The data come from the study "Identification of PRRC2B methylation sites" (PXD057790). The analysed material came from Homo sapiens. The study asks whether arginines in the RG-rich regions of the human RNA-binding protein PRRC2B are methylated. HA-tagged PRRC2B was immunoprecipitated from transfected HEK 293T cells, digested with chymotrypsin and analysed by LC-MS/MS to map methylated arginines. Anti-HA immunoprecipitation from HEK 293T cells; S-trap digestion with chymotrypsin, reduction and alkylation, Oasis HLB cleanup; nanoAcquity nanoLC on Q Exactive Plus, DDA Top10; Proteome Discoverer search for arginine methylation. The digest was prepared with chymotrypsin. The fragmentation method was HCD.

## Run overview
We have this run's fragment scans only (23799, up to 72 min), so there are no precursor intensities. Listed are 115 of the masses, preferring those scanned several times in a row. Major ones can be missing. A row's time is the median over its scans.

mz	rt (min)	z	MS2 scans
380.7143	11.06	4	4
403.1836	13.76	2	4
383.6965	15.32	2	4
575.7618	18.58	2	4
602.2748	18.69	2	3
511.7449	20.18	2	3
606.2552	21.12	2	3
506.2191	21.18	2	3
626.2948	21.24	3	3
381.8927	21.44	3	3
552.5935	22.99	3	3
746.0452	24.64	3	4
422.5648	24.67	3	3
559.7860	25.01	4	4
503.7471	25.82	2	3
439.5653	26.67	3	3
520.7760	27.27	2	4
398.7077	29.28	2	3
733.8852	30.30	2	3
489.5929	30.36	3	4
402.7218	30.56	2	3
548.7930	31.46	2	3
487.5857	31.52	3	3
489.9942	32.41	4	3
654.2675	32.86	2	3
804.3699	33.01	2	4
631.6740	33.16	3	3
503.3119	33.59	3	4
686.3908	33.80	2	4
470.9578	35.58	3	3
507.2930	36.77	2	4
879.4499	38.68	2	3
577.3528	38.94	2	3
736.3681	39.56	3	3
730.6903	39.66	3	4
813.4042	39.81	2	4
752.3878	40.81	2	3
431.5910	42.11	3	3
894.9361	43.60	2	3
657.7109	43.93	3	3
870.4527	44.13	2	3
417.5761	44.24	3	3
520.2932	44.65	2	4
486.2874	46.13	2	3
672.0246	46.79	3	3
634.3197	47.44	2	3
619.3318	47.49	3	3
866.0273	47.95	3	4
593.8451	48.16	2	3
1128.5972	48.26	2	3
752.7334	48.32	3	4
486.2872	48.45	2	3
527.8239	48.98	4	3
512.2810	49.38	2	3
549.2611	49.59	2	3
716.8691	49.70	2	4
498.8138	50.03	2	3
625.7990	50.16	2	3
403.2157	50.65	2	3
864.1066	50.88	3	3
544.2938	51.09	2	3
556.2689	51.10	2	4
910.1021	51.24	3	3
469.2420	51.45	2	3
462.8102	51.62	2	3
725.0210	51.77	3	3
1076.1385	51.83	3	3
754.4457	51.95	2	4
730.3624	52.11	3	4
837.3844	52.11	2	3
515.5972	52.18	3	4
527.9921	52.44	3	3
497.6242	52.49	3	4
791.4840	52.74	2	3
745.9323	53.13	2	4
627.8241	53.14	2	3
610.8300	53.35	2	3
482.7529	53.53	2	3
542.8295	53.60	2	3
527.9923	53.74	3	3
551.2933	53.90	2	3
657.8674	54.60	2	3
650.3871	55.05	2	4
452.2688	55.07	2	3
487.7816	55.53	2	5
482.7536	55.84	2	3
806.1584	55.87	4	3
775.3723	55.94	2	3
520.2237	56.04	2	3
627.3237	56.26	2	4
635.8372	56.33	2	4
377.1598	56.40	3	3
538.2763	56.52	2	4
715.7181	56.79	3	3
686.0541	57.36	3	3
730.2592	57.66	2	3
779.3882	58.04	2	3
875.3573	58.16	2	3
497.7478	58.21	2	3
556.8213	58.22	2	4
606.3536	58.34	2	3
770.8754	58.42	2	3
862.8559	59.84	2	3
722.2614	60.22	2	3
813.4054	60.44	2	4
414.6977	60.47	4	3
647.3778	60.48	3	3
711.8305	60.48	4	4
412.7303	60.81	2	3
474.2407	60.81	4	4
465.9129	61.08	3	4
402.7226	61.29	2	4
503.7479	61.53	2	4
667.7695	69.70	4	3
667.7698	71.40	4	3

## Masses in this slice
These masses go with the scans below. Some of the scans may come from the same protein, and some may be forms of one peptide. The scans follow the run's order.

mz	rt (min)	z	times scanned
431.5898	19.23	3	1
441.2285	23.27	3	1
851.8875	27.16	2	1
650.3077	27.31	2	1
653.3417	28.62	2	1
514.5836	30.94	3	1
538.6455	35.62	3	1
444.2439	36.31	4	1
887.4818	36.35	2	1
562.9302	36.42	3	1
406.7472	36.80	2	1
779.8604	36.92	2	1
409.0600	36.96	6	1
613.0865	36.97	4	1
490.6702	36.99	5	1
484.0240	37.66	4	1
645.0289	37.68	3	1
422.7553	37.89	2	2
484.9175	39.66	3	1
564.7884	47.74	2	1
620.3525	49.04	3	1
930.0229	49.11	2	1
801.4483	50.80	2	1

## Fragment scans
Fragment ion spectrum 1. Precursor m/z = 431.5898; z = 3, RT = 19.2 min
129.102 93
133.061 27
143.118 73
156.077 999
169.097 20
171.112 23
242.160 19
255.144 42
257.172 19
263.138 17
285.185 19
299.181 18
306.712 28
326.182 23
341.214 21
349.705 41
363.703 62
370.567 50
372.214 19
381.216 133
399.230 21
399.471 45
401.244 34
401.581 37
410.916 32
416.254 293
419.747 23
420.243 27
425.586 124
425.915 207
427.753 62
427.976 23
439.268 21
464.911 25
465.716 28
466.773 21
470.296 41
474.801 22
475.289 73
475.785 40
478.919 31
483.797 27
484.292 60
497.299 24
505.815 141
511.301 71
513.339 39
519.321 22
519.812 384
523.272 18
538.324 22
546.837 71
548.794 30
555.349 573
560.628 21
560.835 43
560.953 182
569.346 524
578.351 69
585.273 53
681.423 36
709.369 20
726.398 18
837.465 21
Ions assigned:
* 156.077 = y(1)+ +H
* 255.144 = y(2)+ +V
* 326.182 = y(3)+ +A
* 439.268 = y(4)+ +I
* 171.112 = b(2)+ +GI
* 242.160 = b(4)++ +RR
* 299.181 = b(5)++ +N
* 726.398 = b(6)+ +E
* 363.703 = b(6)++
* 427.753 = b(7)++ +K
* 484.292 = b(8)++ +I
* 519.812 = b(9)++ +A
* 569.346 = b(10)++ +V
* 709.369 = b(6)-NH3+
* 837.465 = b(7)-NH3+
* 475.289 = b(8)-H2O++
* 475.785 = b(8)-NH3++
* 511.301 = b(9)-NH3++
* 560.835 = b(10)-NH3++
* 143.118 = a(2)+
* 425.586 = precursor-H2O+++
* 425.915 = precursor-NH3+++
Interpretation: GIRRNEKIAVH (confidence 99%)
Source protein: Large ribosomal subunit protein uL5 (RPL11, P62913)

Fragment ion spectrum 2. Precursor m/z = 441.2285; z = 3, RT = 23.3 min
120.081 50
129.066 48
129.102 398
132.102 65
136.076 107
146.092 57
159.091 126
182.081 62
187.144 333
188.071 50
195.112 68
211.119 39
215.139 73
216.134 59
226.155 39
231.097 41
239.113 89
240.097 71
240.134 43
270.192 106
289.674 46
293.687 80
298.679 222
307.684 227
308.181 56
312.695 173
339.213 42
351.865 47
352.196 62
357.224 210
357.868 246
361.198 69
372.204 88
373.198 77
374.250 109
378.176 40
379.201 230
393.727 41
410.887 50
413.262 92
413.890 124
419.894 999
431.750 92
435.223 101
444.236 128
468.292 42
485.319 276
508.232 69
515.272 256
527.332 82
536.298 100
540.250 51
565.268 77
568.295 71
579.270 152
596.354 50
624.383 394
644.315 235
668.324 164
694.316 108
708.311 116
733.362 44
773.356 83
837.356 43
Ions assigned:
* 361.198 = y(2)+ +RW
* 508.232 = y(3)+ +M[Oxidation]
* 579.270 = y(4)+ +A
* 708.311 = y(5)+ +E
* 837.356 = y(6)+ +E
* 270.192 = b(2)+ +RI
* 357.224 = b(3)+ +S
* 485.319 = b(4)+ +K
* 307.684 = b(5)++ +E
* 372.204 = b(6)++ +E
* 444.236 = y(3)-CH4SO+
* 515.272 = y(4)-CH4SO+
* 644.315 = y(5)-CH4SO+
* 773.356 = y(6)-CH4SO+
* 339.213 = b(3)-H2O+
* 468.292 = b(4)-NH3+
* 596.354 = b(5)-H2O+
* 298.679 = b(5)-H2O++
* 419.894 = precursor-CH4SO+++
* 435.223 = precursor-H2O+++
* 159.091 = W immonium
Interpretation: RISKEEAM[Oxidation]RW (confidence 99%)
Source protein: Large ribosomal subunit protein uL5 (RPL11, P62913)

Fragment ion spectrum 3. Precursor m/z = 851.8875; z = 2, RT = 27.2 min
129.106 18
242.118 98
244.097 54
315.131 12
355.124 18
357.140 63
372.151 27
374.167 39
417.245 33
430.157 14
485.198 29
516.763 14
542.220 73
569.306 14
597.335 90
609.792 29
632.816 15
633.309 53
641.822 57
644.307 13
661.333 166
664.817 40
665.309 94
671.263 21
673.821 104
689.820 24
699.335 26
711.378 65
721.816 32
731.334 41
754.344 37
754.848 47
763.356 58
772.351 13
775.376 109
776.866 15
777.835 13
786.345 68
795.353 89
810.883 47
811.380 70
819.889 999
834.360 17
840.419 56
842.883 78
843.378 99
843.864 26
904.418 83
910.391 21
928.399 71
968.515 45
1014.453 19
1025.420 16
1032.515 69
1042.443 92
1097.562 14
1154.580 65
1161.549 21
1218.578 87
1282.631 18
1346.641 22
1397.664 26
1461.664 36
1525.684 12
Ions assigned:
* 417.245 = y(3)+ +REL
* 661.333 = y(5)+ +PM[Oxidation]
* 775.376 = y(6)+ +N
* 904.418 = y(7)+ +E
* 1032.515 = y(8)+ +K
* 516.763 = y(8)++
* 1161.549 = y(9)+ +E
* 1218.578 = y(10)+ +G
* 609.792 = y(10)++
* 1346.641 = y(11)+ +Q
* 673.821 = y(11)++
* 1461.664 = y(12)+ +D
* 731.334 = y(12)++
* 357.140 = b(3)+ +[Acetyl]-AQD
* 485.198 = b(4)+ +Q
* 542.220 = b(5)+ +G
* 671.263 = b(6)+ +E
* 928.399 = b(8)+ +KE
* 1042.443 = b(9)+ +N
* 721.816 = b(12)++ +PM[Oxidation]R
* 786.345 = b(13)++ +E
* 597.335 = y(5)-CH4SO+
* 644.307 = y(5)-NH3+
* 711.378 = y(6)-CH4SO+
* 840.419 = y(7)-CH4SO+
* 968.515 = y(8)-CH4SO+
* 1097.562 = y(9)-CH4SO+
* 1154.580 = y(10)-CH4SO+
* 1282.631 = y(11)-CH4SO+
* 641.822 = y(11)-CH4SO++
* 664.817 = y(11)-H2O++
* 665.309 = y(11)-NH3++
* 1397.664 = y(12)-CH4SO+
* 699.335 = y(12)-CH4SO++
* 910.391 = b(8)-H2O+
* 1025.420 = b(9)-NH3+
* 1014.453 = a(9)+
* 819.889 = precursor-CH4SO++
* 842.883 = precursor-H2O++
* 843.378 = precursor-NH3++
* 315.131 = QGE internal
* 372.151 = QDQ internal
* 430.157 = DQGE internal
Interpretation: [Acetyl]-AQDQGEKENPM[Oxidation]REL (confidence 98%)
Source protein: Large ribosomal subunit protein uL5 (RPL11, P62913)

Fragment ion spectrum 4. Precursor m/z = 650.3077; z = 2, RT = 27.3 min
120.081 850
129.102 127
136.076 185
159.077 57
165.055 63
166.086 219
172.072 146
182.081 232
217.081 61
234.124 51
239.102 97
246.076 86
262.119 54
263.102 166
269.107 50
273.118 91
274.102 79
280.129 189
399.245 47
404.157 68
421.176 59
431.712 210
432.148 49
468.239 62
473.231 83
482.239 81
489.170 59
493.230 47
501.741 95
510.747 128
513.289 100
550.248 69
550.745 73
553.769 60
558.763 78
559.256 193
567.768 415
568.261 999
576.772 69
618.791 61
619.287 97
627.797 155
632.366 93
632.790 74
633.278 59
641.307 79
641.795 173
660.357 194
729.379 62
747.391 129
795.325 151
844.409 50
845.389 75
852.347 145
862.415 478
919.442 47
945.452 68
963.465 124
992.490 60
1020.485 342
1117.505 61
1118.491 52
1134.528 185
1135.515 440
Ions assigned:
* 166.086 = y(1)+ +F
* 280.129 = y(2)+ +N
* 399.245 = b(3)+ +RKN
* 513.289 = b(4)+ +N
* 660.357 = b(5)+ +F
* 747.391 = b(6)+ +S
* 862.415 = b(7)+ +D
* 431.712 = b(7)++
* 963.465 = b(8)+ +T
* 482.239 = b(8)++
* 1020.485 = b(9)+ +G
* 510.747 = b(9)++
* 1134.528 = b(10)+ +N
* 567.768 = b(10)++
* 262.119 = y(2)-H2O+
* 263.102 = y(2)-NH3+
* 421.176 = y(4)-NH3+
* 729.379 = b(6)-H2O+
* 844.409 = b(7)-H2O+
* 845.389 = b(7)-NH3+
* 945.452 = b(8)-H2O+
* 473.231 = b(8)-H2O++
* 501.741 = b(9)-H2O++
* 1117.505 = b(10)-NH3+
* 558.763 = b(10)-H2O++
* 559.256 = b(10)-NH3++
* 632.366 = a(5)+
* 992.490 = a(9)+
* 641.307 = precursor-H2O++
* 641.795 = precursor-NH3++
* 159.077 = TG internal
* 172.072 = GN internal
* 217.081 = DT internal
* 273.118 = TGN internal
* 274.102 = DTG internal
* 120.081 = F immonium
Interpretation: RKNNFSDTGNF (confidence 99%)
Source protein: Large ribosomal subunit protein uL5 (RPL11, P62913)

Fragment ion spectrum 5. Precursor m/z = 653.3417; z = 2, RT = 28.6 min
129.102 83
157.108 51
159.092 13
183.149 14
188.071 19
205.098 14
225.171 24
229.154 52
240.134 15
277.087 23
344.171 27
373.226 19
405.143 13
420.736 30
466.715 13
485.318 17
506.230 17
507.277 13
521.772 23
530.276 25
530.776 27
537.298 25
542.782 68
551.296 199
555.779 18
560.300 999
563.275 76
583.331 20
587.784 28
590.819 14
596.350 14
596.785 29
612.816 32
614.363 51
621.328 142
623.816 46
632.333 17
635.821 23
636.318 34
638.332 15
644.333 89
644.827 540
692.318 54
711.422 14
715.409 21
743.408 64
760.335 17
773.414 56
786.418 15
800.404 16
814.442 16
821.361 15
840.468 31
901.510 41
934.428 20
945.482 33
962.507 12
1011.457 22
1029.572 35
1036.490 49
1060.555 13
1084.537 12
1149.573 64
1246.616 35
Compared with scan 2, the neutral mass is about 15.99 Da lighter. Shared peaks include that scan's b(4)+. Shifted by that mass: scan 2's y(4)+ to 563.275, y(5)+ to 692.318, y(6)+ to 821.361.
Ions assigned:
* 205.098 = y(1)+ +W
* 563.275 = y(4)+ +AMR
* 692.318 = y(5)+ +E
* 821.361 = y(6)+ +E
* 1036.490 = y(8)+ +SK
* 1149.573 = y(9)+ +I
* 485.318 = b(4)+
* 614.363 = b(5)+ +E
* 743.408 = b(6)+ +E
* 814.442 = b(7)+ +A
* 945.482 = b(8)+ +M
* 551.296 = b(9)++ +R
* 344.171 = y(2)-NH3+
* 466.715 = y(7)-NH3++
* 596.350 = b(5)-H2O+
* 542.782 = b(9)-NH3++
* 715.409 = a(6)+
* 644.333 = precursor-H2O++
* 644.827 = precursor-NH3++
* 159.092 = W immonium
Interpretation: RISKEEAMRW (confidence 99%)
Source protein: Large ribosomal subunit protein uL5 (RPL11, P62913)

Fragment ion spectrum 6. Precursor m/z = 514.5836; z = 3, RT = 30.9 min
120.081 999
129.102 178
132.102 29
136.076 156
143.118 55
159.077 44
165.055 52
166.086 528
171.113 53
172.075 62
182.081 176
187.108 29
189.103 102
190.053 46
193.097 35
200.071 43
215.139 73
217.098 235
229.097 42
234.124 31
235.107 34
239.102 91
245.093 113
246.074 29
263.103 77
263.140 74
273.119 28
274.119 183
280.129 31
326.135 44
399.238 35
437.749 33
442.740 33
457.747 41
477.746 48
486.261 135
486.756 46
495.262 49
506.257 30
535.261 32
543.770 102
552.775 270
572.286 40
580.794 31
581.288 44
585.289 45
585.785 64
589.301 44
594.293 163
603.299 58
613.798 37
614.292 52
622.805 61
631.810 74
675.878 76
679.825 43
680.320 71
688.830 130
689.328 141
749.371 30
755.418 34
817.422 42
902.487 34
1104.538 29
Compared with scan 4, the neutral mass is about 242.13 Da heavier. Shared peaks include that scan's y(1)+ and y(2)+. Moved by the same mass, divided by the ion's charge: that scan's b(4)+ to 755.418 (b(6)+ here), b(5)+ to 902.487 (b(7)+ here), b(7)+ to 1104.538 (b(9)+ here), b(7)++ to 552.775 (b(9)++ here), b(8)++ to 603.299 (b(10)++ here).
Ions assigned:
* 166.086 = y(1)+ +F
* 280.129 = y(2)+ +N
* 399.238 = b(3)+ +ELR
* 755.418 = b(6)+ +KNN
* 902.487 = b(7)+ +F
* 495.262 = b(8)++ +S
* 1104.538 = b(9)+ +D
* 552.775 = b(9)++
* 603.299 = b(10)++ +T
* 631.810 = b(11)++ +G
* 688.830 = b(12)++ +N
* 263.103 = y(2)-NH3+
* 442.740 = b(7)-H2O++
* 486.261 = b(8)-H2O++
* 543.770 = b(9)-H2O++
* 594.293 = b(10)-H2O++
* 622.805 = b(11)-H2O++
* 679.825 = b(12)-H2O++
* 680.320 = b(12)-NH3++
* 215.139 = a(2)+
* 159.077 = TG internal
* 217.098 = FS-H2O internal
* 235.107 = FS internal
* 273.119 = TGN internal
* 120.081 = F immonium
* 689.328 = b(12)++ iso1
Interpretation: ELRKNNFSDTGNF (confidence 99%)
Source protein: Large ribosomal subunit protein uL5 (RPL11, P62913)

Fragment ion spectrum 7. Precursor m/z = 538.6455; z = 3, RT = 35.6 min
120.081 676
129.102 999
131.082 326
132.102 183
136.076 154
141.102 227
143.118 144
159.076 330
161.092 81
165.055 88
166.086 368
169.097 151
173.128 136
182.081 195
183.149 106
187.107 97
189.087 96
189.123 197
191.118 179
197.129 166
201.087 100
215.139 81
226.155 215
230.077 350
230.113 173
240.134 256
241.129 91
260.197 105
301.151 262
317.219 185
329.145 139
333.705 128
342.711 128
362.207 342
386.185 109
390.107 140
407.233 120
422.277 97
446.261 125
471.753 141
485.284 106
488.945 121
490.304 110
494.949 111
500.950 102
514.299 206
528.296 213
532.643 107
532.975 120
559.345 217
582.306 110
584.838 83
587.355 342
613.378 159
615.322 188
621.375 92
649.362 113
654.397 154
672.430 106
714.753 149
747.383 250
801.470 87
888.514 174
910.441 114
Ions assigned:
* 132.102 = y(1)+ +L
* 189.123 = y(2)+ +G
* 317.219 = y(3)+ +K
* 446.261 = y(4)+ +E
* 559.345 = y(5)+ +L
* 672.430 = y(6)+ +I
* 801.470 = y(7)+ +E
* 485.284 = b(5)+
* 613.378 = b(6)+ +K
* 342.711 = b(7)++ +A
* 407.233 = b(8)++ +E
* 471.753 = b(9)++ +E
* 528.296 = b(10)++ +I
* 584.838 = b(11)++ +L
* 649.362 = b(12)++ +E
* 333.705 = b(7)-H2O++
* 173.128 = a(2)+
* 532.643 = precursor-H2O+++
* 532.975 = precursor-NH3+++
Interpretation: TVRGAKAEEILEKGL (confidence 99%)
Source protein: Large ribosomal subunit protein uL5 (RPL11, P62913)

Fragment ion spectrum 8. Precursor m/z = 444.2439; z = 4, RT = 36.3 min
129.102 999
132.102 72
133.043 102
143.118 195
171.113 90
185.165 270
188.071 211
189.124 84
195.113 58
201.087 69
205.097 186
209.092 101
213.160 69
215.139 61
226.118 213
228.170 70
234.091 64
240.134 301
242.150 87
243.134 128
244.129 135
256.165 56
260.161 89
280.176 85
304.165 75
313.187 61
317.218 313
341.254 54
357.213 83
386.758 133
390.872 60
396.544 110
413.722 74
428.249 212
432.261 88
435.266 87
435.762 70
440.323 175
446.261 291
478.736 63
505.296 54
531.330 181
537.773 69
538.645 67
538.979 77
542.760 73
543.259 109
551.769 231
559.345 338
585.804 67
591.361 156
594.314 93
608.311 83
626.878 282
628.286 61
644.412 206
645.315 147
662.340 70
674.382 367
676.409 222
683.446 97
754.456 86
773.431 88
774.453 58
Against scan 7, the neutral mass is about 160.03 Da heavier. Recurring here: that scan's y(1)+, y(2)+, y(3)+, y(4)+ and y(5)+. Shifted by that mass, divided by the ion's charge: scan 7's b(5)+ to 645.315 (b(6)+ here), b(9)++ to 551.769 (b(10)++ here), b(10)++ to 608.311 (b(11)++ here).
Ions assigned:
* 132.102 = y(1)+ +L
* 189.124 = y(2)+ +G
* 317.218 = y(3)+ +K
* 446.261 = y(4)+ +E
* 559.345 = y(5)+ +L
* 280.176 = y(5)++
* 538.645 = y(15)+++
* 645.315 = b(6)+
* 551.769 = b(10)++
* 608.311 = b(11)++ +I
* 171.113 = y(2)-H2O+
* 428.249 = y(4)-H2O+
* 628.286 = b(6)-NH3+
* 413.722 = b(8)-H2O++
* 478.736 = b(9)-NH3++
* 542.760 = b(10)-H2O++
* 543.259 = b(10)-NH3++
* 133.043 = a(1)+
* 234.091 = a(2)+
* 538.979 = y(15)+++ iso1
Interpretation: C[Carbamidomethyl]TVRGAKAEEILEKGL (confidence 99%)
Source protein: Large ribosomal subunit protein uL5 (RPL11, P62913)

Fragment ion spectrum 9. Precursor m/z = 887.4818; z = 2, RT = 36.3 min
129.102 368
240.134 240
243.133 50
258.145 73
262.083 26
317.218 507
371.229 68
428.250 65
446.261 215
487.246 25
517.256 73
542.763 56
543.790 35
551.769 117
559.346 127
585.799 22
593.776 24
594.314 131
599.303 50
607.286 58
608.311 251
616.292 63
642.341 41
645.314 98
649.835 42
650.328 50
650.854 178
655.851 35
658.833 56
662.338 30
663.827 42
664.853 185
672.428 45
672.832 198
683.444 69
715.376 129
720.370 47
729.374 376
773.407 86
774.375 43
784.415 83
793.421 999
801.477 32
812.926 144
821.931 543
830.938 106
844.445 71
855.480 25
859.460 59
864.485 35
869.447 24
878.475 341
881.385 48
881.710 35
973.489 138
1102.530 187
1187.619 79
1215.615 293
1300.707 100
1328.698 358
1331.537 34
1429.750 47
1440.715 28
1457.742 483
Same neutral mass as scan 8, at another charge and at about the same time. Shared peaks include that scan's b(6)+, b(10)++, b(11)++, y(3)+, y(4)+ and y(5)+.
Ions assigned:
* 317.218 = y(3)+ +KGL
* 446.261 = y(4)+ +E
* 559.346 = y(5)+ +L
* 672.428 = y(6)+ +I
* 801.477 = y(7)+ +E
* 262.083 = b(2)+ +C[Carbamidomethyl]T
* 517.256 = b(4)+ +VR
* 645.314 = b(6)+ +GA
* 773.407 = b(7)+ +K
* 844.445 = b(8)+ +A
* 973.489 = b(9)+ +E
* 487.246 = b(9)++
* 1102.530 = b(10)+ +E
* 551.769 = b(10)++
* 1215.615 = b(11)+ +I
* 608.311 = b(11)++
* 1328.698 = b(12)+ +L
* 664.853 = b(12)++
* 1457.742 = b(13)+ +E
* 729.374 = b(13)++
* 793.421 = b(14)++ +K
* 821.931 = b(15)++ +G
* 428.250 = y(4)-H2O+
* 542.763 = b(10)-H2O++
* 599.303 = b(11)-H2O++
* 655.851 = b(12)-H2O++
* 1440.715 = b(13)-NH3+
* 720.370 = b(13)-H2O++
* 784.415 = b(14)-H2O++
* 812.926 = b(15)-H2O++
* 1187.619 = a(11)+
* 1300.707 = a(12)+
* 1429.750 = a(13)+
* 878.475 = precursor-H2O++
* 240.134 = EK-H2O internal
* 243.133 = EI internal
* 258.145 = EK internal
* 371.229 = LEK internal
Interpretation: C[Carbamidomethyl]TVRGAKAEEILEKGL (confidence 99%)
Source protein: Large ribosomal subunit protein uL5 (RPL11, P62913)

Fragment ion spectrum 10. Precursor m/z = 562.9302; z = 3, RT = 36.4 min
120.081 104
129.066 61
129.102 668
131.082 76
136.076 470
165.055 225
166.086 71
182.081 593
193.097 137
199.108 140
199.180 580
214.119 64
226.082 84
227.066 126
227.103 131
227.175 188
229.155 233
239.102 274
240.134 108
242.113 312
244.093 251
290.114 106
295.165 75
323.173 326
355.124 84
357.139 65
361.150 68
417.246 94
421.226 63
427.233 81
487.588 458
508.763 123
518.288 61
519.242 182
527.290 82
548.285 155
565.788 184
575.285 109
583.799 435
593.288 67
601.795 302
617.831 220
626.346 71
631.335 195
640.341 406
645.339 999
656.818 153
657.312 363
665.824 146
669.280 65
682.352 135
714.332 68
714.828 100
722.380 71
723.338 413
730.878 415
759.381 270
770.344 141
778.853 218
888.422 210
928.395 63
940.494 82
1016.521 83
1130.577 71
Relative to scan 3, this peptide measures about 15.99 Da lighter. The peaks in common include scan 3's b(3)+, b(8)+ and y(3)+. Moved by the same mass, divided by the ion's charge: scan 3's y(5)+ to 645.339, y(6)+ to 759.381, y(7)+ to 888.422, y(8)+ to 1016.521, y(8)++ to 508.763.
Ions assigned:
* 417.246 = y(3)+ +REL
* 548.285 = y(4)+ +M
* 645.339 = y(5)+ +P
* 323.173 = y(5)++
* 759.381 = y(6)+ +N
* 888.422 = y(7)+ +E
* 1016.521 = y(8)+ +K
* 508.763 = y(8)++
* 601.795 = y(10)++ +GE
* 665.824 = y(11)++ +Q
* 723.338 = y(12)++ +D
* 242.113 = b(2)+ +[Acetyl]-AQ
* 357.139 = b(3)+ +D
* 928.395 = b(8)+
* 656.818 = y(11)-H2O++
* 657.312 = y(11)-NH3++
* 714.332 = y(12)-H2O++
* 714.828 = y(12)-NH3++
* 778.853 = y(13)-NH3++
* 214.119 = a(2)+
Interpretation: [Acetyl]-AQDQGEKENPMREL (confidence 99%)
Source protein: Large ribosomal subunit protein uL5 (RPL11, P62913)

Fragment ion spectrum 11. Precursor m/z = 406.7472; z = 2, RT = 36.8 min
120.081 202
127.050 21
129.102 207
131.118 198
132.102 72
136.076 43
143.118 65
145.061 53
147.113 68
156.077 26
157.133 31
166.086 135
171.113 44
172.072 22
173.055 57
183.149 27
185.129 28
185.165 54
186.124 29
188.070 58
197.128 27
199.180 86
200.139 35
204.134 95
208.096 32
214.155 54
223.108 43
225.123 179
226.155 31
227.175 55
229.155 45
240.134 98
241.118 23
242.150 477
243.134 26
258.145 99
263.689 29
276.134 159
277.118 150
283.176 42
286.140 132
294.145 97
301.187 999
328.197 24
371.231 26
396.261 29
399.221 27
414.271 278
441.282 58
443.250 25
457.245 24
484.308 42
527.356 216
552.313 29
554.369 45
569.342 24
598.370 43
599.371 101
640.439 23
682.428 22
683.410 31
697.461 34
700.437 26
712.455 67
Ions assigned:
* 147.113 = y(1)+ +K
* 204.134 = y(2)+ +G
* 301.187 = y(3)+ +P
* 414.271 = y(4)+ +L
* 527.356 = y(5)+ +I
* 640.439 = y(6)+ +I
* 697.461 = y(7)+ +G
* 173.055 = b(2)+ +DG
* 286.140 = b(3)+ +I
* 399.221 = b(4)+ +I
* 129.102 = y(1)-H2O+
* 186.124 = y(2)-H2O+
* 283.176 = y(3)-H2O+
* 396.261 = y(4)-H2O+
* 145.061 = a(2)+
* 258.145 = a(3)+
* 371.231 = a(4)+
Interpretation: DGIILPGK (confidence 99%)
Source protein: Large ribosomal subunit protein uL5 (RPL11, P62913)

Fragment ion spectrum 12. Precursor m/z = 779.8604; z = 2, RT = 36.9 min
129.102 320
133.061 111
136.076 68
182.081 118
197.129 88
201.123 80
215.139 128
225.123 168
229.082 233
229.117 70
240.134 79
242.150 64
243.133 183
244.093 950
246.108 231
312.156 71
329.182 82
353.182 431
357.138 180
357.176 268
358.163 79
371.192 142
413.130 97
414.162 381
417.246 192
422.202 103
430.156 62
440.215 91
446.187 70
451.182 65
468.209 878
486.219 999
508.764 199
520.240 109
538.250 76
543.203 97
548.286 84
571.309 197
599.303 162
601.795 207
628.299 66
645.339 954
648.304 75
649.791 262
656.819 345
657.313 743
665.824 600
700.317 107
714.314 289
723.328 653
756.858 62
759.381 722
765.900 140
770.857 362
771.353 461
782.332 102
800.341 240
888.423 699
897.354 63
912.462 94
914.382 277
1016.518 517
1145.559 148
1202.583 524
Ions assigned:
* 417.246 = y(3)+ +REL
* 548.286 = y(4)+ +M
* 645.339 = y(5)+ +P
* 759.381 = y(6)+ +N
* 888.423 = y(7)+ +E
* 1016.518 = y(8)+ +K
* 508.764 = y(8)++
* 1145.559 = y(9)+ +E
* 1202.583 = y(10)+ +G
* 601.795 = y(10)++
* 665.824 = y(11)++ +Q
* 229.082 = b(2)+ +[Acetyl]-AD
* 357.138 = b(3)+ +Q
* 414.162 = b(4)+ +G
* 543.203 = b(5)+ +E
* 800.341 = b(7)+ +KE
* 914.382 = b(8)+ +N
* 649.791 = b(11)++ +PMR
* 714.314 = b(12)++ +E
* 243.133 = y(2)-H2O+
* 371.192 = y(6)-H2O++
* 656.819 = y(11)-H2O++
* 657.313 = y(11)-NH3++
* 782.332 = b(7)-H2O+
* 897.354 = b(8)-NH3+
* 770.857 = precursor-H2O++
* 771.353 = precursor-NH3++
* 244.093 = DQ internal
* 430.156 = DQGE internal
Interpretation: [Acetyl]-ADQGEKENPMREL (confidence 99%)
Source protein: a variant or close relative of Large ribosomal subunit protein uL5 (RPL11, P62913)

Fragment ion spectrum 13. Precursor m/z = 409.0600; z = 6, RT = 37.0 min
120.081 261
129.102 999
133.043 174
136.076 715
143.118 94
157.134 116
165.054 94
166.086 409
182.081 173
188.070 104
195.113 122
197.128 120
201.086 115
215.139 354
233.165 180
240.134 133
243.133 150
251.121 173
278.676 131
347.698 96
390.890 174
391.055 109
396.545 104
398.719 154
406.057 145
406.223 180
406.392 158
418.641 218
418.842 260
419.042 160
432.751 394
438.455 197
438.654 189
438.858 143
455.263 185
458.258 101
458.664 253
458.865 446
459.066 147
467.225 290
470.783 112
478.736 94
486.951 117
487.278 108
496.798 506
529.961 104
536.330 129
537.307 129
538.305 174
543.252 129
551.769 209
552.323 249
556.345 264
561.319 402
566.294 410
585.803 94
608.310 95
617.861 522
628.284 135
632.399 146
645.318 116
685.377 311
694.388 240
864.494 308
Relative to scan 9, this peptide measures about 675.37 Da heavier. Shared peaks include that scan's b(6)+, b(10)++ and b(11)++.
Ions assigned:
* 182.081 = y(1)+ +Y
* 467.225 = y(3)+ +RE
* 566.294 = y(4)+ +V
* 694.388 = y(5)+ +K
* 347.698 = y(5)++
* 864.494 = y(7)+ +GL
* 432.751 = y(7)++
* 496.798 = y(8)++ +K
* 561.319 = y(9)++ +E
* 617.861 = y(10)++ +L
* 645.318 = b(6)+
* 551.769 = b(10)++
* 608.310 = b(11)++ +I
* 628.284 = b(6)-NH3+
* 478.736 = b(9)-NH3++
* 543.252 = b(10)-NH3++
* 133.043 = a(1)+
* 406.057 = precursor-H2O^6
* 406.223 = precursor-NH3^6
* 201.086 = AE internal
* 215.139 = EI-CO internal
* 243.133 = EI internal
* 136.076 = Y immonium
* 406.392 = precursor-NH3^6 iso1
Interpretation: C[Carbamidomethyl]TVRGAKAEEILEKGLKVREY (confidence 99%)
Source protein: Large ribosomal subunit protein uL5 (RPL11, P62913)

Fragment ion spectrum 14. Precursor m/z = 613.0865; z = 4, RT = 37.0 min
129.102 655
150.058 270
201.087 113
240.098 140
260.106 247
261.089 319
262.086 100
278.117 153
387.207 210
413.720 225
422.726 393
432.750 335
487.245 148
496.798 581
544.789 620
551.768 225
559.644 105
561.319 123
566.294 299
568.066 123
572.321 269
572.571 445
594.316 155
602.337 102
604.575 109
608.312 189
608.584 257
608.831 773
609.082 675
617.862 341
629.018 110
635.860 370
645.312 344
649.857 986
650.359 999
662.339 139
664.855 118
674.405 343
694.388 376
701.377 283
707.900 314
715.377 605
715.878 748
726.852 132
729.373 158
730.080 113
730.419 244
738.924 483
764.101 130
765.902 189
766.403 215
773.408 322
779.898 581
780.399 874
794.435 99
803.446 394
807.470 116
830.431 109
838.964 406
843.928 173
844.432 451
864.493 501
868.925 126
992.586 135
Same neutral mass as scan 13, in a different charge state and at about the same time. Shared peaks include scan 13's b(11)++, y(4)+, y(5)+, y(7)+, y(7)++, y(8)++, y(9)++ and y(10)++.
Ions assigned:
* 566.294 = y(4)+
* 694.388 = y(5)+ +K
* 807.470 = y(6)+ +L
* 864.493 = y(7)+ +G
* 432.750 = y(7)++
* 992.586 = y(8)+ +K
* 496.798 = y(8)++
* 561.319 = y(9)++ +E
* 617.862 = y(10)++ +L
* 674.405 = y(11)++ +I
* 738.924 = y(12)++ +E
* 803.446 = y(13)++ +E
* 838.964 = y(14)++ +A
* 559.644 = y(14)+++
* 730.080 = y(19)+++
* 262.086 = b(2)+ +C[Carbamidomethyl]T
* 645.312 = b(6)+
* 773.408 = b(7)+ +K
* 387.207 = b(7)++
* 422.726 = b(8)++ +A
* 487.245 = b(9)++ +E
* 551.768 = b(10)++ +E
* 608.312 = b(11)++ +I
* 664.855 = b(12)++ +L
* 729.373 = b(13)++ +E
* 794.435 = y(13)-H2O++
* 413.720 = b(8)-H2O++
* 608.584 = precursor-H2O++++
* 608.831 = precursor-NH3++++
* 201.087 = AE internal
* 609.082 = precursor-NH3++++ iso1
* 730.419 = y(19)+++ iso1
Interpretation: C[Carbamidomethyl]TVRGAKAEEILEKGLKVREY (confidence 99%)
Source protein: Large ribosomal subunit protein uL5 (RPL11, P62913)

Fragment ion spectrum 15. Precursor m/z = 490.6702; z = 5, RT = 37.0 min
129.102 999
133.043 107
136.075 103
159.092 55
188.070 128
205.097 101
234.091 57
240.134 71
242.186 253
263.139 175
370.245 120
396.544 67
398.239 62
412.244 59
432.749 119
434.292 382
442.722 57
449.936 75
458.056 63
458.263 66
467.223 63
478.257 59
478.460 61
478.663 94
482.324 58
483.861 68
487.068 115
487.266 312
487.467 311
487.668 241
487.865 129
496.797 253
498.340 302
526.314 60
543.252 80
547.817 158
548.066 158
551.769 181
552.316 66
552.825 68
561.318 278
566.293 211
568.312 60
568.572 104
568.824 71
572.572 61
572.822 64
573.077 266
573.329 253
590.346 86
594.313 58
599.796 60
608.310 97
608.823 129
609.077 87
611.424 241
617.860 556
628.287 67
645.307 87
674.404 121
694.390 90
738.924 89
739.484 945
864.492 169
The same neutral mass as scan 13, at another charge and at about the same time. Shared peaks include scan 13's y(3)+, y(4)+, y(5)+, y(7)+, y(7)++, y(8)++, y(9)++ and y(10)++.
Ions assigned:
* 467.223 = y(3)+ +REY
* 566.293 = y(4)+ +V
* 694.390 = y(5)+ +K
* 864.492 = y(7)+ +GL
* 432.749 = y(7)++
* 496.797 = y(8)++ +K
* 561.318 = y(9)++ +E
* 617.860 = y(10)++ +L
* 412.244 = y(10)+++
* 674.404 = y(11)++ +I
* 449.936 = y(11)+++
* 738.924 = y(12)++ +E
* 645.307 = b(6)+
* 551.769 = b(10)++
* 608.310 = b(11)++ +I
* 552.316 = y(9)-H2O++
* 628.287 = b(6)-NH3+
* 543.252 = b(10)-NH3++
* 599.796 = b(11)-NH3++
* 133.043 = a(1)+
* 234.091 = a(2)+
* 487.068 = precursor-H2O^5
* 487.266 = precursor-NH3^5
* 136.075 = Y immonium
* 487.467 = precursor-NH3^5 iso1
* 487.668 = precursor-NH3^5 iso2
* 487.865 = precursor-NH3^5 iso3
Interpretation: C[Carbamidomethyl]TVRGAKAEEILEKGLKVREY (confidence 99%)
Source protein: Large ribosomal subunit protein uL5 (RPL11, P62913)

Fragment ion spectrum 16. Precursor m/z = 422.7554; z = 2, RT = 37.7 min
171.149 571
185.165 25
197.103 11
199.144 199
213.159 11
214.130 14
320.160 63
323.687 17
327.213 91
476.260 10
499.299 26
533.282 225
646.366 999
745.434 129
Ions assigned:
* 320.160 = y(3)+ +PGF
* 476.260 = y(4)+ +R
* 533.282 = y(5)+ +G
* 646.366 = y(6)+ +L
* 323.687 = y(6)++
* 745.434 = y(7)+ +V
* 199.144 = b(2)+ +VV
* 171.149 = a(2)+
* 185.165 = VL-CO internal
* 213.159 = VL internal
* 214.130 = GR internal
* 327.213 = LGR internal
Interpretation: VVLGRPGF (confidence 99%)
Source protein: Large ribosomal subunit protein uL5 (RPL11, P62913)

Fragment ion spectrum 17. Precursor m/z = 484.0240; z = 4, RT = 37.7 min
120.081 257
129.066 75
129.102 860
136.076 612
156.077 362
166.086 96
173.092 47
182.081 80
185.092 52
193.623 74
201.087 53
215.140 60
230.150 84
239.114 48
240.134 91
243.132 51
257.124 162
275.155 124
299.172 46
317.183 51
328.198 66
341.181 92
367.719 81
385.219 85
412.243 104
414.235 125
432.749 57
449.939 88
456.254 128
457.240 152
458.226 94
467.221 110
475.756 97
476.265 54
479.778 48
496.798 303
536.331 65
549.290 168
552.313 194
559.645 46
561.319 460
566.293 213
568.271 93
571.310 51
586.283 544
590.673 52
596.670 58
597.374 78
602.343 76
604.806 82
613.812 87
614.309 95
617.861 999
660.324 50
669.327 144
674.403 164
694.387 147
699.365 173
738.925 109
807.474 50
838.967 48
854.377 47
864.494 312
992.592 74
Compared with scan 15, this peptide measures about 516.25 Da lighter. The peaks in common include scan 15's y(7)++, y(8)++, y(9)++, y(10)++, y(10)+++, y(11)++, y(11)+++ and y(12)++.
Ions assigned:
* 182.081 = y(1)+ +Y
* 467.221 = y(3)+ +RE
* 566.293 = y(4)+ +V
* 694.387 = y(5)+ +K
* 807.474 = y(6)+ +L
* 864.494 = y(7)+ +G
* 432.749 = y(7)++
* 992.592 = y(8)+ +K
* 496.798 = y(8)++
* 561.319 = y(9)++ +E
* 617.861 = y(10)++ +L
* 412.243 = y(10)+++
* 674.403 = y(11)++ +I
* 449.939 = y(11)+++
* 738.925 = y(12)++ +E
* 838.967 = y(14)++ +AE
* 559.645 = y(14)+++
* 602.343 = y(15)+++ +K
* 129.066 = b(2)+ +GA
* 328.198 = b(4)+ +KA
* 457.240 = b(5)+ +E
* 586.283 = b(6)+ +E
* 699.365 = b(7)+ +I
* 552.313 = y(9)-H2O++
* 240.134 = b(3)-NH3+
* 120.081 = b(3)-H2O++
* 568.271 = b(6)-H2O+
* 341.181 = b(7)-H2O++
* 173.092 = AE-CO internal
* 201.087 = AE internal
* 215.140 = EI-CO internal
* 243.132 = EI internal
* 385.219 = VRE internal
* 458.226 = KAEE internal
* 136.076 = Y immonium
Interpretation: GAKAEEILEKGLKVREY (confidence 99%)
Source protein: Large ribosomal subunit protein uL5 (RPL11, P62913)

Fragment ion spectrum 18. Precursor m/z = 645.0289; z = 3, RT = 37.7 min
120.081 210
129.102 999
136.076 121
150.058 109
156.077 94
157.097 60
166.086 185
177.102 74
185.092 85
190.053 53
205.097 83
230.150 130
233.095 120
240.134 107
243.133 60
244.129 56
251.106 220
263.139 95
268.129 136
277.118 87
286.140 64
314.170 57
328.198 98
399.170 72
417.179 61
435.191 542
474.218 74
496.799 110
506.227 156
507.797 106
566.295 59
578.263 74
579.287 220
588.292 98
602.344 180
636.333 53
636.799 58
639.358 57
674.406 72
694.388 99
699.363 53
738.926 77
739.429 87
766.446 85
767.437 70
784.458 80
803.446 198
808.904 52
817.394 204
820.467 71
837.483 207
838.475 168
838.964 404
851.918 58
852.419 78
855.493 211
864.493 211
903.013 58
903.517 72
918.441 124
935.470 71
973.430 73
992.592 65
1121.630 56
Same neutral mass as scan 17, at another charge and at about the same time. The peaks in common include scan 17's y(5)+, y(7)+, y(8)+, y(8)++, y(11)++, y(12)++, y(14)++ and y(15)+++.
Ions assigned:
* 566.295 = y(4)+
* 694.388 = y(5)+ +K
* 864.493 = y(7)+ +GL
* 992.592 = y(8)+ +K
* 496.799 = y(8)++
* 1121.630 = y(9)+ +E
* 674.406 = y(11)++ +IL
* 738.926 = y(12)++ +E
* 803.446 = y(13)++ +E
* 838.964 = y(14)++ +A
* 903.013 = y(15)++ +K
* 602.344 = y(15)+++
* 328.198 = b(4)+
* 699.363 = b(7)+ +EEI
* 240.134 = b(3)-NH3+
* 120.081 = b(3)-H2O++
* 639.358 = precursor-NH3+++
* 136.076 = Y immonium
* 739.429 = y(12)++ iso1
* 903.517 = y(15)++ iso1
Interpretation: GAKAEEILEKGLKVREY (confidence 99%)
Source protein: Large ribosomal subunit protein uL5 (RPL11, P62913)

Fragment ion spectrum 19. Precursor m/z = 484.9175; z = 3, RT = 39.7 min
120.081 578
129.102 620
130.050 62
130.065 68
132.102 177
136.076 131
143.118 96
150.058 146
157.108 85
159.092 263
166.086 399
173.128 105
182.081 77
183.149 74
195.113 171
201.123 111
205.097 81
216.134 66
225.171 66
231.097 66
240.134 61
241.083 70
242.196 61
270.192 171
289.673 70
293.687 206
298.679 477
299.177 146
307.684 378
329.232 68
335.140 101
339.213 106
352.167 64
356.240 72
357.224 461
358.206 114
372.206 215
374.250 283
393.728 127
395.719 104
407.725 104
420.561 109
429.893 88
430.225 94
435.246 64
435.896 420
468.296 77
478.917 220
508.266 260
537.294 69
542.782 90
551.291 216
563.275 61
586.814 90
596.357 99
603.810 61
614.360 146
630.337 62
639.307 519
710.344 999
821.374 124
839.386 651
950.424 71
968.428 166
Compared with scan 5, this peptide measures about 147.06 Da heavier. Shared peaks include that scan's b(5)+ and b(9)++. Moved by the same mass: scan 5's y(1)+ to 352.167 (y(2)+ here), y(4)+ to 710.344 (y(5)+ here), y(5)+ to 839.386 (y(6)+ here), y(6)+ to 968.428 (y(7)+ here).
Ions assigned:
* 166.086 = y(1)+ +F
* 352.167 = y(2)+ +W
* 508.266 = y(3)+ +R
* 639.307 = y(4)+ +M
* 710.344 = y(5)+ +A
* 839.386 = y(6)+ +E
* 968.428 = y(7)+ +E
* 270.192 = b(2)+ +RI
* 357.224 = b(3)+ +S
* 614.360 = b(5)+ +KE
* 307.684 = b(5)++
* 372.206 = b(6)++ +E
* 407.725 = b(7)++ +A
* 551.291 = b(9)++ +MR
* 821.374 = y(6)-H2O+
* 950.424 = y(7)-H2O+
* 339.213 = b(3)-H2O+
* 468.296 = b(4)-NH3+
* 596.357 = b(5)-H2O+
* 298.679 = b(5)-H2O++
* 542.782 = b(9)-NH3++
* 242.196 = a(2)+
* 329.232 = a(3)+
* 478.917 = precursor-H2O+++
* 173.128 = IS-CO internal
* 201.123 = IS internal
* 216.134 = SK internal
* 120.081 = F immonium
* 159.092 = W immonium
Interpretation: RISKEEAMRWF (confidence 99%)
Source protein: Large ribosomal subunit protein uL5 (RPL11, P62913)

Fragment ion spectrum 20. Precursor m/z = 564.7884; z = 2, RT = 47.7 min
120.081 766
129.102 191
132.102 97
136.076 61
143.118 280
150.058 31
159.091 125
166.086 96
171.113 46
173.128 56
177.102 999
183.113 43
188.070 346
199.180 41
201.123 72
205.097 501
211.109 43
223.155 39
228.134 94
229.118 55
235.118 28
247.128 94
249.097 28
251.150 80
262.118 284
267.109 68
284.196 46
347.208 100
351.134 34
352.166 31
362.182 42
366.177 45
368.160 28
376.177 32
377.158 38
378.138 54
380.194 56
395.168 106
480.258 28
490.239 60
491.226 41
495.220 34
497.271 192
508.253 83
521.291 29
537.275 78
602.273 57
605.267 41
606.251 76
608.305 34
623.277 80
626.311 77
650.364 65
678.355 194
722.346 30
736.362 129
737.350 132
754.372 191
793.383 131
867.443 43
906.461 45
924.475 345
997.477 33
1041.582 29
Ions assigned:
* 132.102 = y(1)+ +L
* 247.128 = y(2)+ +D
* 497.271 = y(4)+ +HI
* 626.311 = y(5)+ +E
* 754.372 = y(6)+ +Q
* 924.475 = y(8)+ +GI
* 205.097 = b(2)+ +GF
* 262.118 = b(3)+ +G
* 997.477 = b(9)+
* 229.118 = y(2)-H2O+
* 608.305 = y(5)-H2O+
* 736.362 = y(6)-H2O+
* 737.350 = y(6)-NH3+
* 906.461 = y(8)-H2O+
* 376.177 = b(7)-H2O++
* 490.239 = b(9)-H2O++
* 177.102 = a(2)+
* 143.118 = GI-CO internal
* 171.113 = GI internal
* 223.155 = HI-CO internal
* 249.097 = EH-H2O internal
* 251.150 = HI internal
* 267.109 = EH internal
* 362.182 = EHI-H2O internal
* 366.177 = HID internal
* 377.158 = QEH-H2O internal
* 380.194 = EHI internal
* 395.168 = QEH internal
* 495.220 = EHID internal
* 508.253 = IQEH internal
* 120.081 = F immonium
Interpretation: GFGIQEHIDL (confidence 99%)
Source protein: Large ribosomal subunit protein uL5 (RPL11, P62913)

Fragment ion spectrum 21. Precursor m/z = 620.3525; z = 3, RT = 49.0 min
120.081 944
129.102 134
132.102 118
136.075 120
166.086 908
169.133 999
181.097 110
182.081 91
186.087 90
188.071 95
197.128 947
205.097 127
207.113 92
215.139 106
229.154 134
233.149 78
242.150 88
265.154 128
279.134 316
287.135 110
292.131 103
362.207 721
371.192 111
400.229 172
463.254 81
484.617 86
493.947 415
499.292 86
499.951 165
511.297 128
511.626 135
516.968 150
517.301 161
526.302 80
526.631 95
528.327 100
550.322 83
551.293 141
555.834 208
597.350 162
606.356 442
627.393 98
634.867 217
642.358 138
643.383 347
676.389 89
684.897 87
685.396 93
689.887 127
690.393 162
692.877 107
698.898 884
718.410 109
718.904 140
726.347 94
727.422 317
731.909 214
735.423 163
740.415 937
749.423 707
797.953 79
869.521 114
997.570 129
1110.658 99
Ions assigned:
* 166.086 = y(1)+ +F
* 265.154 = y(2)+ +V
* 362.207 = y(3)+ +P
* 463.254 = y(4)+ +T
* 400.229 = b(4)+
* 528.327 = b(5)+ +K
* 627.393 = b(6)+ +V
* 869.521 = b(8)+ +LE
* 997.570 = b(9)+ +Q
* 499.292 = b(9)++
* 1110.658 = b(10)+ +L
* 555.834 = b(10)++
* 606.356 = b(11)++ +T
* 634.867 = b(12)++ +G
* 698.898 = b(13)++ +Q
* 749.423 = b(14)++ +T
* 797.953 = b(15)++ +P
* 511.297 = b(5)-NH3+
* 597.350 = b(11)-H2O++
* 689.887 = b(13)-H2O++
* 690.393 = b(13)-NH3++
* 740.415 = b(14)-H2O++
* 169.133 = PV-CO internal
* 186.087 = GQ internal
* 197.128 = PV internal
* 215.139 = LT internal
* 242.150 = QL internal
* 287.135 = TGQ internal
* 371.192 = LEQ internal
* 120.081 = F immonium
Interpretation: TRAAKVLEQLTGQTPVF (confidence 99%)
Source protein: Large ribosomal subunit protein uL5 (RPL11, P62913)

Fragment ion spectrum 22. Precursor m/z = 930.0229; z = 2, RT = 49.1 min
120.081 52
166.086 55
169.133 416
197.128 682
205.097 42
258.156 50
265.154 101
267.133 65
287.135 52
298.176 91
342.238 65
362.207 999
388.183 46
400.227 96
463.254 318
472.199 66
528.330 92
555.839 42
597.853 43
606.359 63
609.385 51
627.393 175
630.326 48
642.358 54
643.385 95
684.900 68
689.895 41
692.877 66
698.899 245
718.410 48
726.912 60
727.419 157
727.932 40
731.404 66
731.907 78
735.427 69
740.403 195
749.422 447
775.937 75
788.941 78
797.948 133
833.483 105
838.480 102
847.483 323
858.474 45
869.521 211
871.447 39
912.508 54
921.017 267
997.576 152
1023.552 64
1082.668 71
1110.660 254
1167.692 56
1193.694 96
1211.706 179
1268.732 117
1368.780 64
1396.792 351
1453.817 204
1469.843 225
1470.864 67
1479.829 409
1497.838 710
Same neutral mass as scan 21, in a different charge state and at about the same time. The peaks in common include scan 21's b(11)++, b(13)++, b(14)++, b(15)++, y(1)+, y(2)+, y(3)+ and y(4)+.
Ions assigned:
* 166.086 = y(1)+ +F
* 265.154 = y(2)+ +V
* 362.207 = y(3)+ +P
* 463.254 = y(4)+ +T
* 258.156 = b(2)+ +TR
* 400.227 = b(4)+ +AA
* 528.330 = b(5)+ +K
* 627.393 = b(6)+ +V
* 869.521 = b(8)+ +LE
* 997.576 = b(9)+ +Q
* 1110.660 = b(10)+ +L
* 555.839 = b(10)++
* 1211.706 = b(11)+ +T
* 606.359 = b(11)++
* 1268.732 = b(12)+ +G
* 1396.792 = b(13)+ +Q
* 698.899 = b(13)++
* 1497.838 = b(14)+ +T
* 749.422 = b(14)++
* 797.948 = b(15)++ +P
* 847.483 = b(16)++ +V
* 630.326 = y(6)-H2O+
* 609.385 = b(6)-H2O+
* 1193.694 = b(11)-H2O+
* 689.895 = b(13)-H2O++
* 1479.829 = b(14)-H2O+
* 788.941 = b(15)-H2O++
* 838.480 = b(16)-H2O++
* 1082.668 = a(10)+
* 1469.843 = a(14)+
* 921.017 = precursor-H2O++
* 169.133 = PV-CO internal
* 197.128 = PV internal
* 287.135 = TGQ internal
* 298.176 = TPV internal
* 388.183 = TGQT internal
* 120.081 = F immonium
Interpretation: TRAAKVLEQLTGQTPVF (confidence 99%)
Source protein: Large ribosomal subunit protein uL5 (RPL11, P62913)

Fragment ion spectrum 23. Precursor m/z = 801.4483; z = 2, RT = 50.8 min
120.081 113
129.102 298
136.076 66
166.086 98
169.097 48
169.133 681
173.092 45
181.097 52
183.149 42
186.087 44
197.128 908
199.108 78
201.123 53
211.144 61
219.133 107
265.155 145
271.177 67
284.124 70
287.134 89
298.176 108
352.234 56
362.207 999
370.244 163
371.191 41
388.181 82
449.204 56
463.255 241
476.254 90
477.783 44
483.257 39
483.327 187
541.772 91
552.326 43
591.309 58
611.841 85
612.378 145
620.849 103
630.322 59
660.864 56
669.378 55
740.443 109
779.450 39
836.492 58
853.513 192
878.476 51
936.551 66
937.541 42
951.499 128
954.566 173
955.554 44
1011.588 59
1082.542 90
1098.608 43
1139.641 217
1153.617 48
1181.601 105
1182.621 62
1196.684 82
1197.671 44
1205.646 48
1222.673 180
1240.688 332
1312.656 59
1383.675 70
Relative to scan 22, this peptide measures about 257.15 Da lighter. Shared peaks include scan 22's y(1)+, y(2)+, y(3)+ and y(4)+. Moved by the same mass: that scan's b(5)+ to 271.177 (b(3)+ here), b(6)+ to 370.244 (b(4)+ here), b(8)+ to 612.378 (b(6)+ here), b(10)+ to 853.513 (b(8)+ here), b(11)+ to 954.566 (b(9)+ here).
Ions assigned:
* 166.086 = y(1)+ +F
* 265.155 = y(2)+ +V
* 362.207 = y(3)+ +P
* 463.255 = y(4)+ +T
* 591.309 = y(5)+ +Q
* 271.177 = b(3)+ +AAK
* 370.244 = b(4)+ +V
* 483.327 = b(5)+ +L
* 612.378 = b(6)+ +E
* 853.513 = b(8)+ +QL
* 954.566 = b(9)+ +T
* 477.783 = b(9)++
* 1011.588 = b(10)+ +G
* 1139.641 = b(11)+ +Q
* 1240.688 = b(12)+ +T
* 620.849 = b(12)++
* 669.378 = b(13)++ +P
* 630.322 = y(6)-H2O+
* 352.234 = b(4)-H2O+
* 836.492 = b(8)-NH3+
* 936.551 = b(9)-H2O+
* 937.541 = b(9)-NH3+
* 1222.673 = b(12)-H2O+
* 611.841 = b(12)-H2O++
* 660.864 = b(13)-NH3++
* 169.133 = PV-CO internal
* 181.097 = TP-H2O internal
* 186.087 = GQ internal
* 197.128 = PV internal
* 199.108 = TP internal
* 287.134 = TGQ internal
* 298.176 = TPV internal
* 371.191 = LEQ internal
* 388.181 = TGQT internal
* 120.081 = F immonium
Interpretation: AAKVLEQLTGQTPVF (confidence 99%)
Source protein: Large ribosomal subunit protein uL5 (RPL11, P62913)

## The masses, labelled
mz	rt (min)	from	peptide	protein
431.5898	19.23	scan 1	GIRRNEKIAVH	RPL11
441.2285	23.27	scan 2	RISKEEAM[Oxidation]RW	RPL11
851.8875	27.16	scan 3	[Acetyl]-AQDQGEKENPM[Oxidation]REL	RPL11
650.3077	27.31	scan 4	RKNNFSDTGNF	RPL11
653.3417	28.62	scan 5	RISKEEAMRW	RPL11
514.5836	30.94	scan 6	ELRKNNFSDTGNF	RPL11
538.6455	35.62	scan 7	TVRGAKAEEILEKGL	RPL11
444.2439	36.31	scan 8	C[Carbamidomethyl]TVRGAKAEEILEKGL	RPL11
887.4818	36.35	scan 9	C[Carbamidomethyl]TVRGAKAEEILEKGL	RPL11
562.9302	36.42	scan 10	[Acetyl]-AQDQGEKENPMREL	RPL11
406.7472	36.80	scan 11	DGIILPGK	RPL11
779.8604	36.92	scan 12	[Acetyl]-ADQGEKENPMREL	a variant or close relative of RPL11
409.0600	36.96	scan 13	C[Carbamidomethyl]TVRGAKAEEILEKGLKVREY	RPL11
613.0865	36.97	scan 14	C[Carbamidomethyl]TVRGAKAEEILEKGLKVREY	RPL11
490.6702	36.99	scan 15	C[Carbamidomethyl]TVRGAKAEEILEKGLKVREY	RPL11
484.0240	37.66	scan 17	GAKAEEILEKGLKVREY	RPL11
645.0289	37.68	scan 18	GAKAEEILEKGLKVREY	RPL11
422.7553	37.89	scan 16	VVLGRPGF	RPL11
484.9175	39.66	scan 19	RISKEEAMRWF	RPL11
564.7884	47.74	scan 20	GFGIQEHIDL	RPL11
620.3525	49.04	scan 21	TRAAKVLEQLTGQTPVF	RPL11
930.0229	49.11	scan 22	TRAAKVLEQLTGQTPVF	RPL11
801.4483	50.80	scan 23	AAKVLEQLTGQTPVF	RPL11

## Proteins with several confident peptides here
- Scans 1, 2, 3, 4, 5, 6, 7, 8, 9, 10, 11, 12, 13, 14, 15, 16, 17, 18, 19, 20, 21, 22 and 23: 16 peptides of Large ribosomal subunit protein uL5 (RPL11, P62913) or of its close relatives.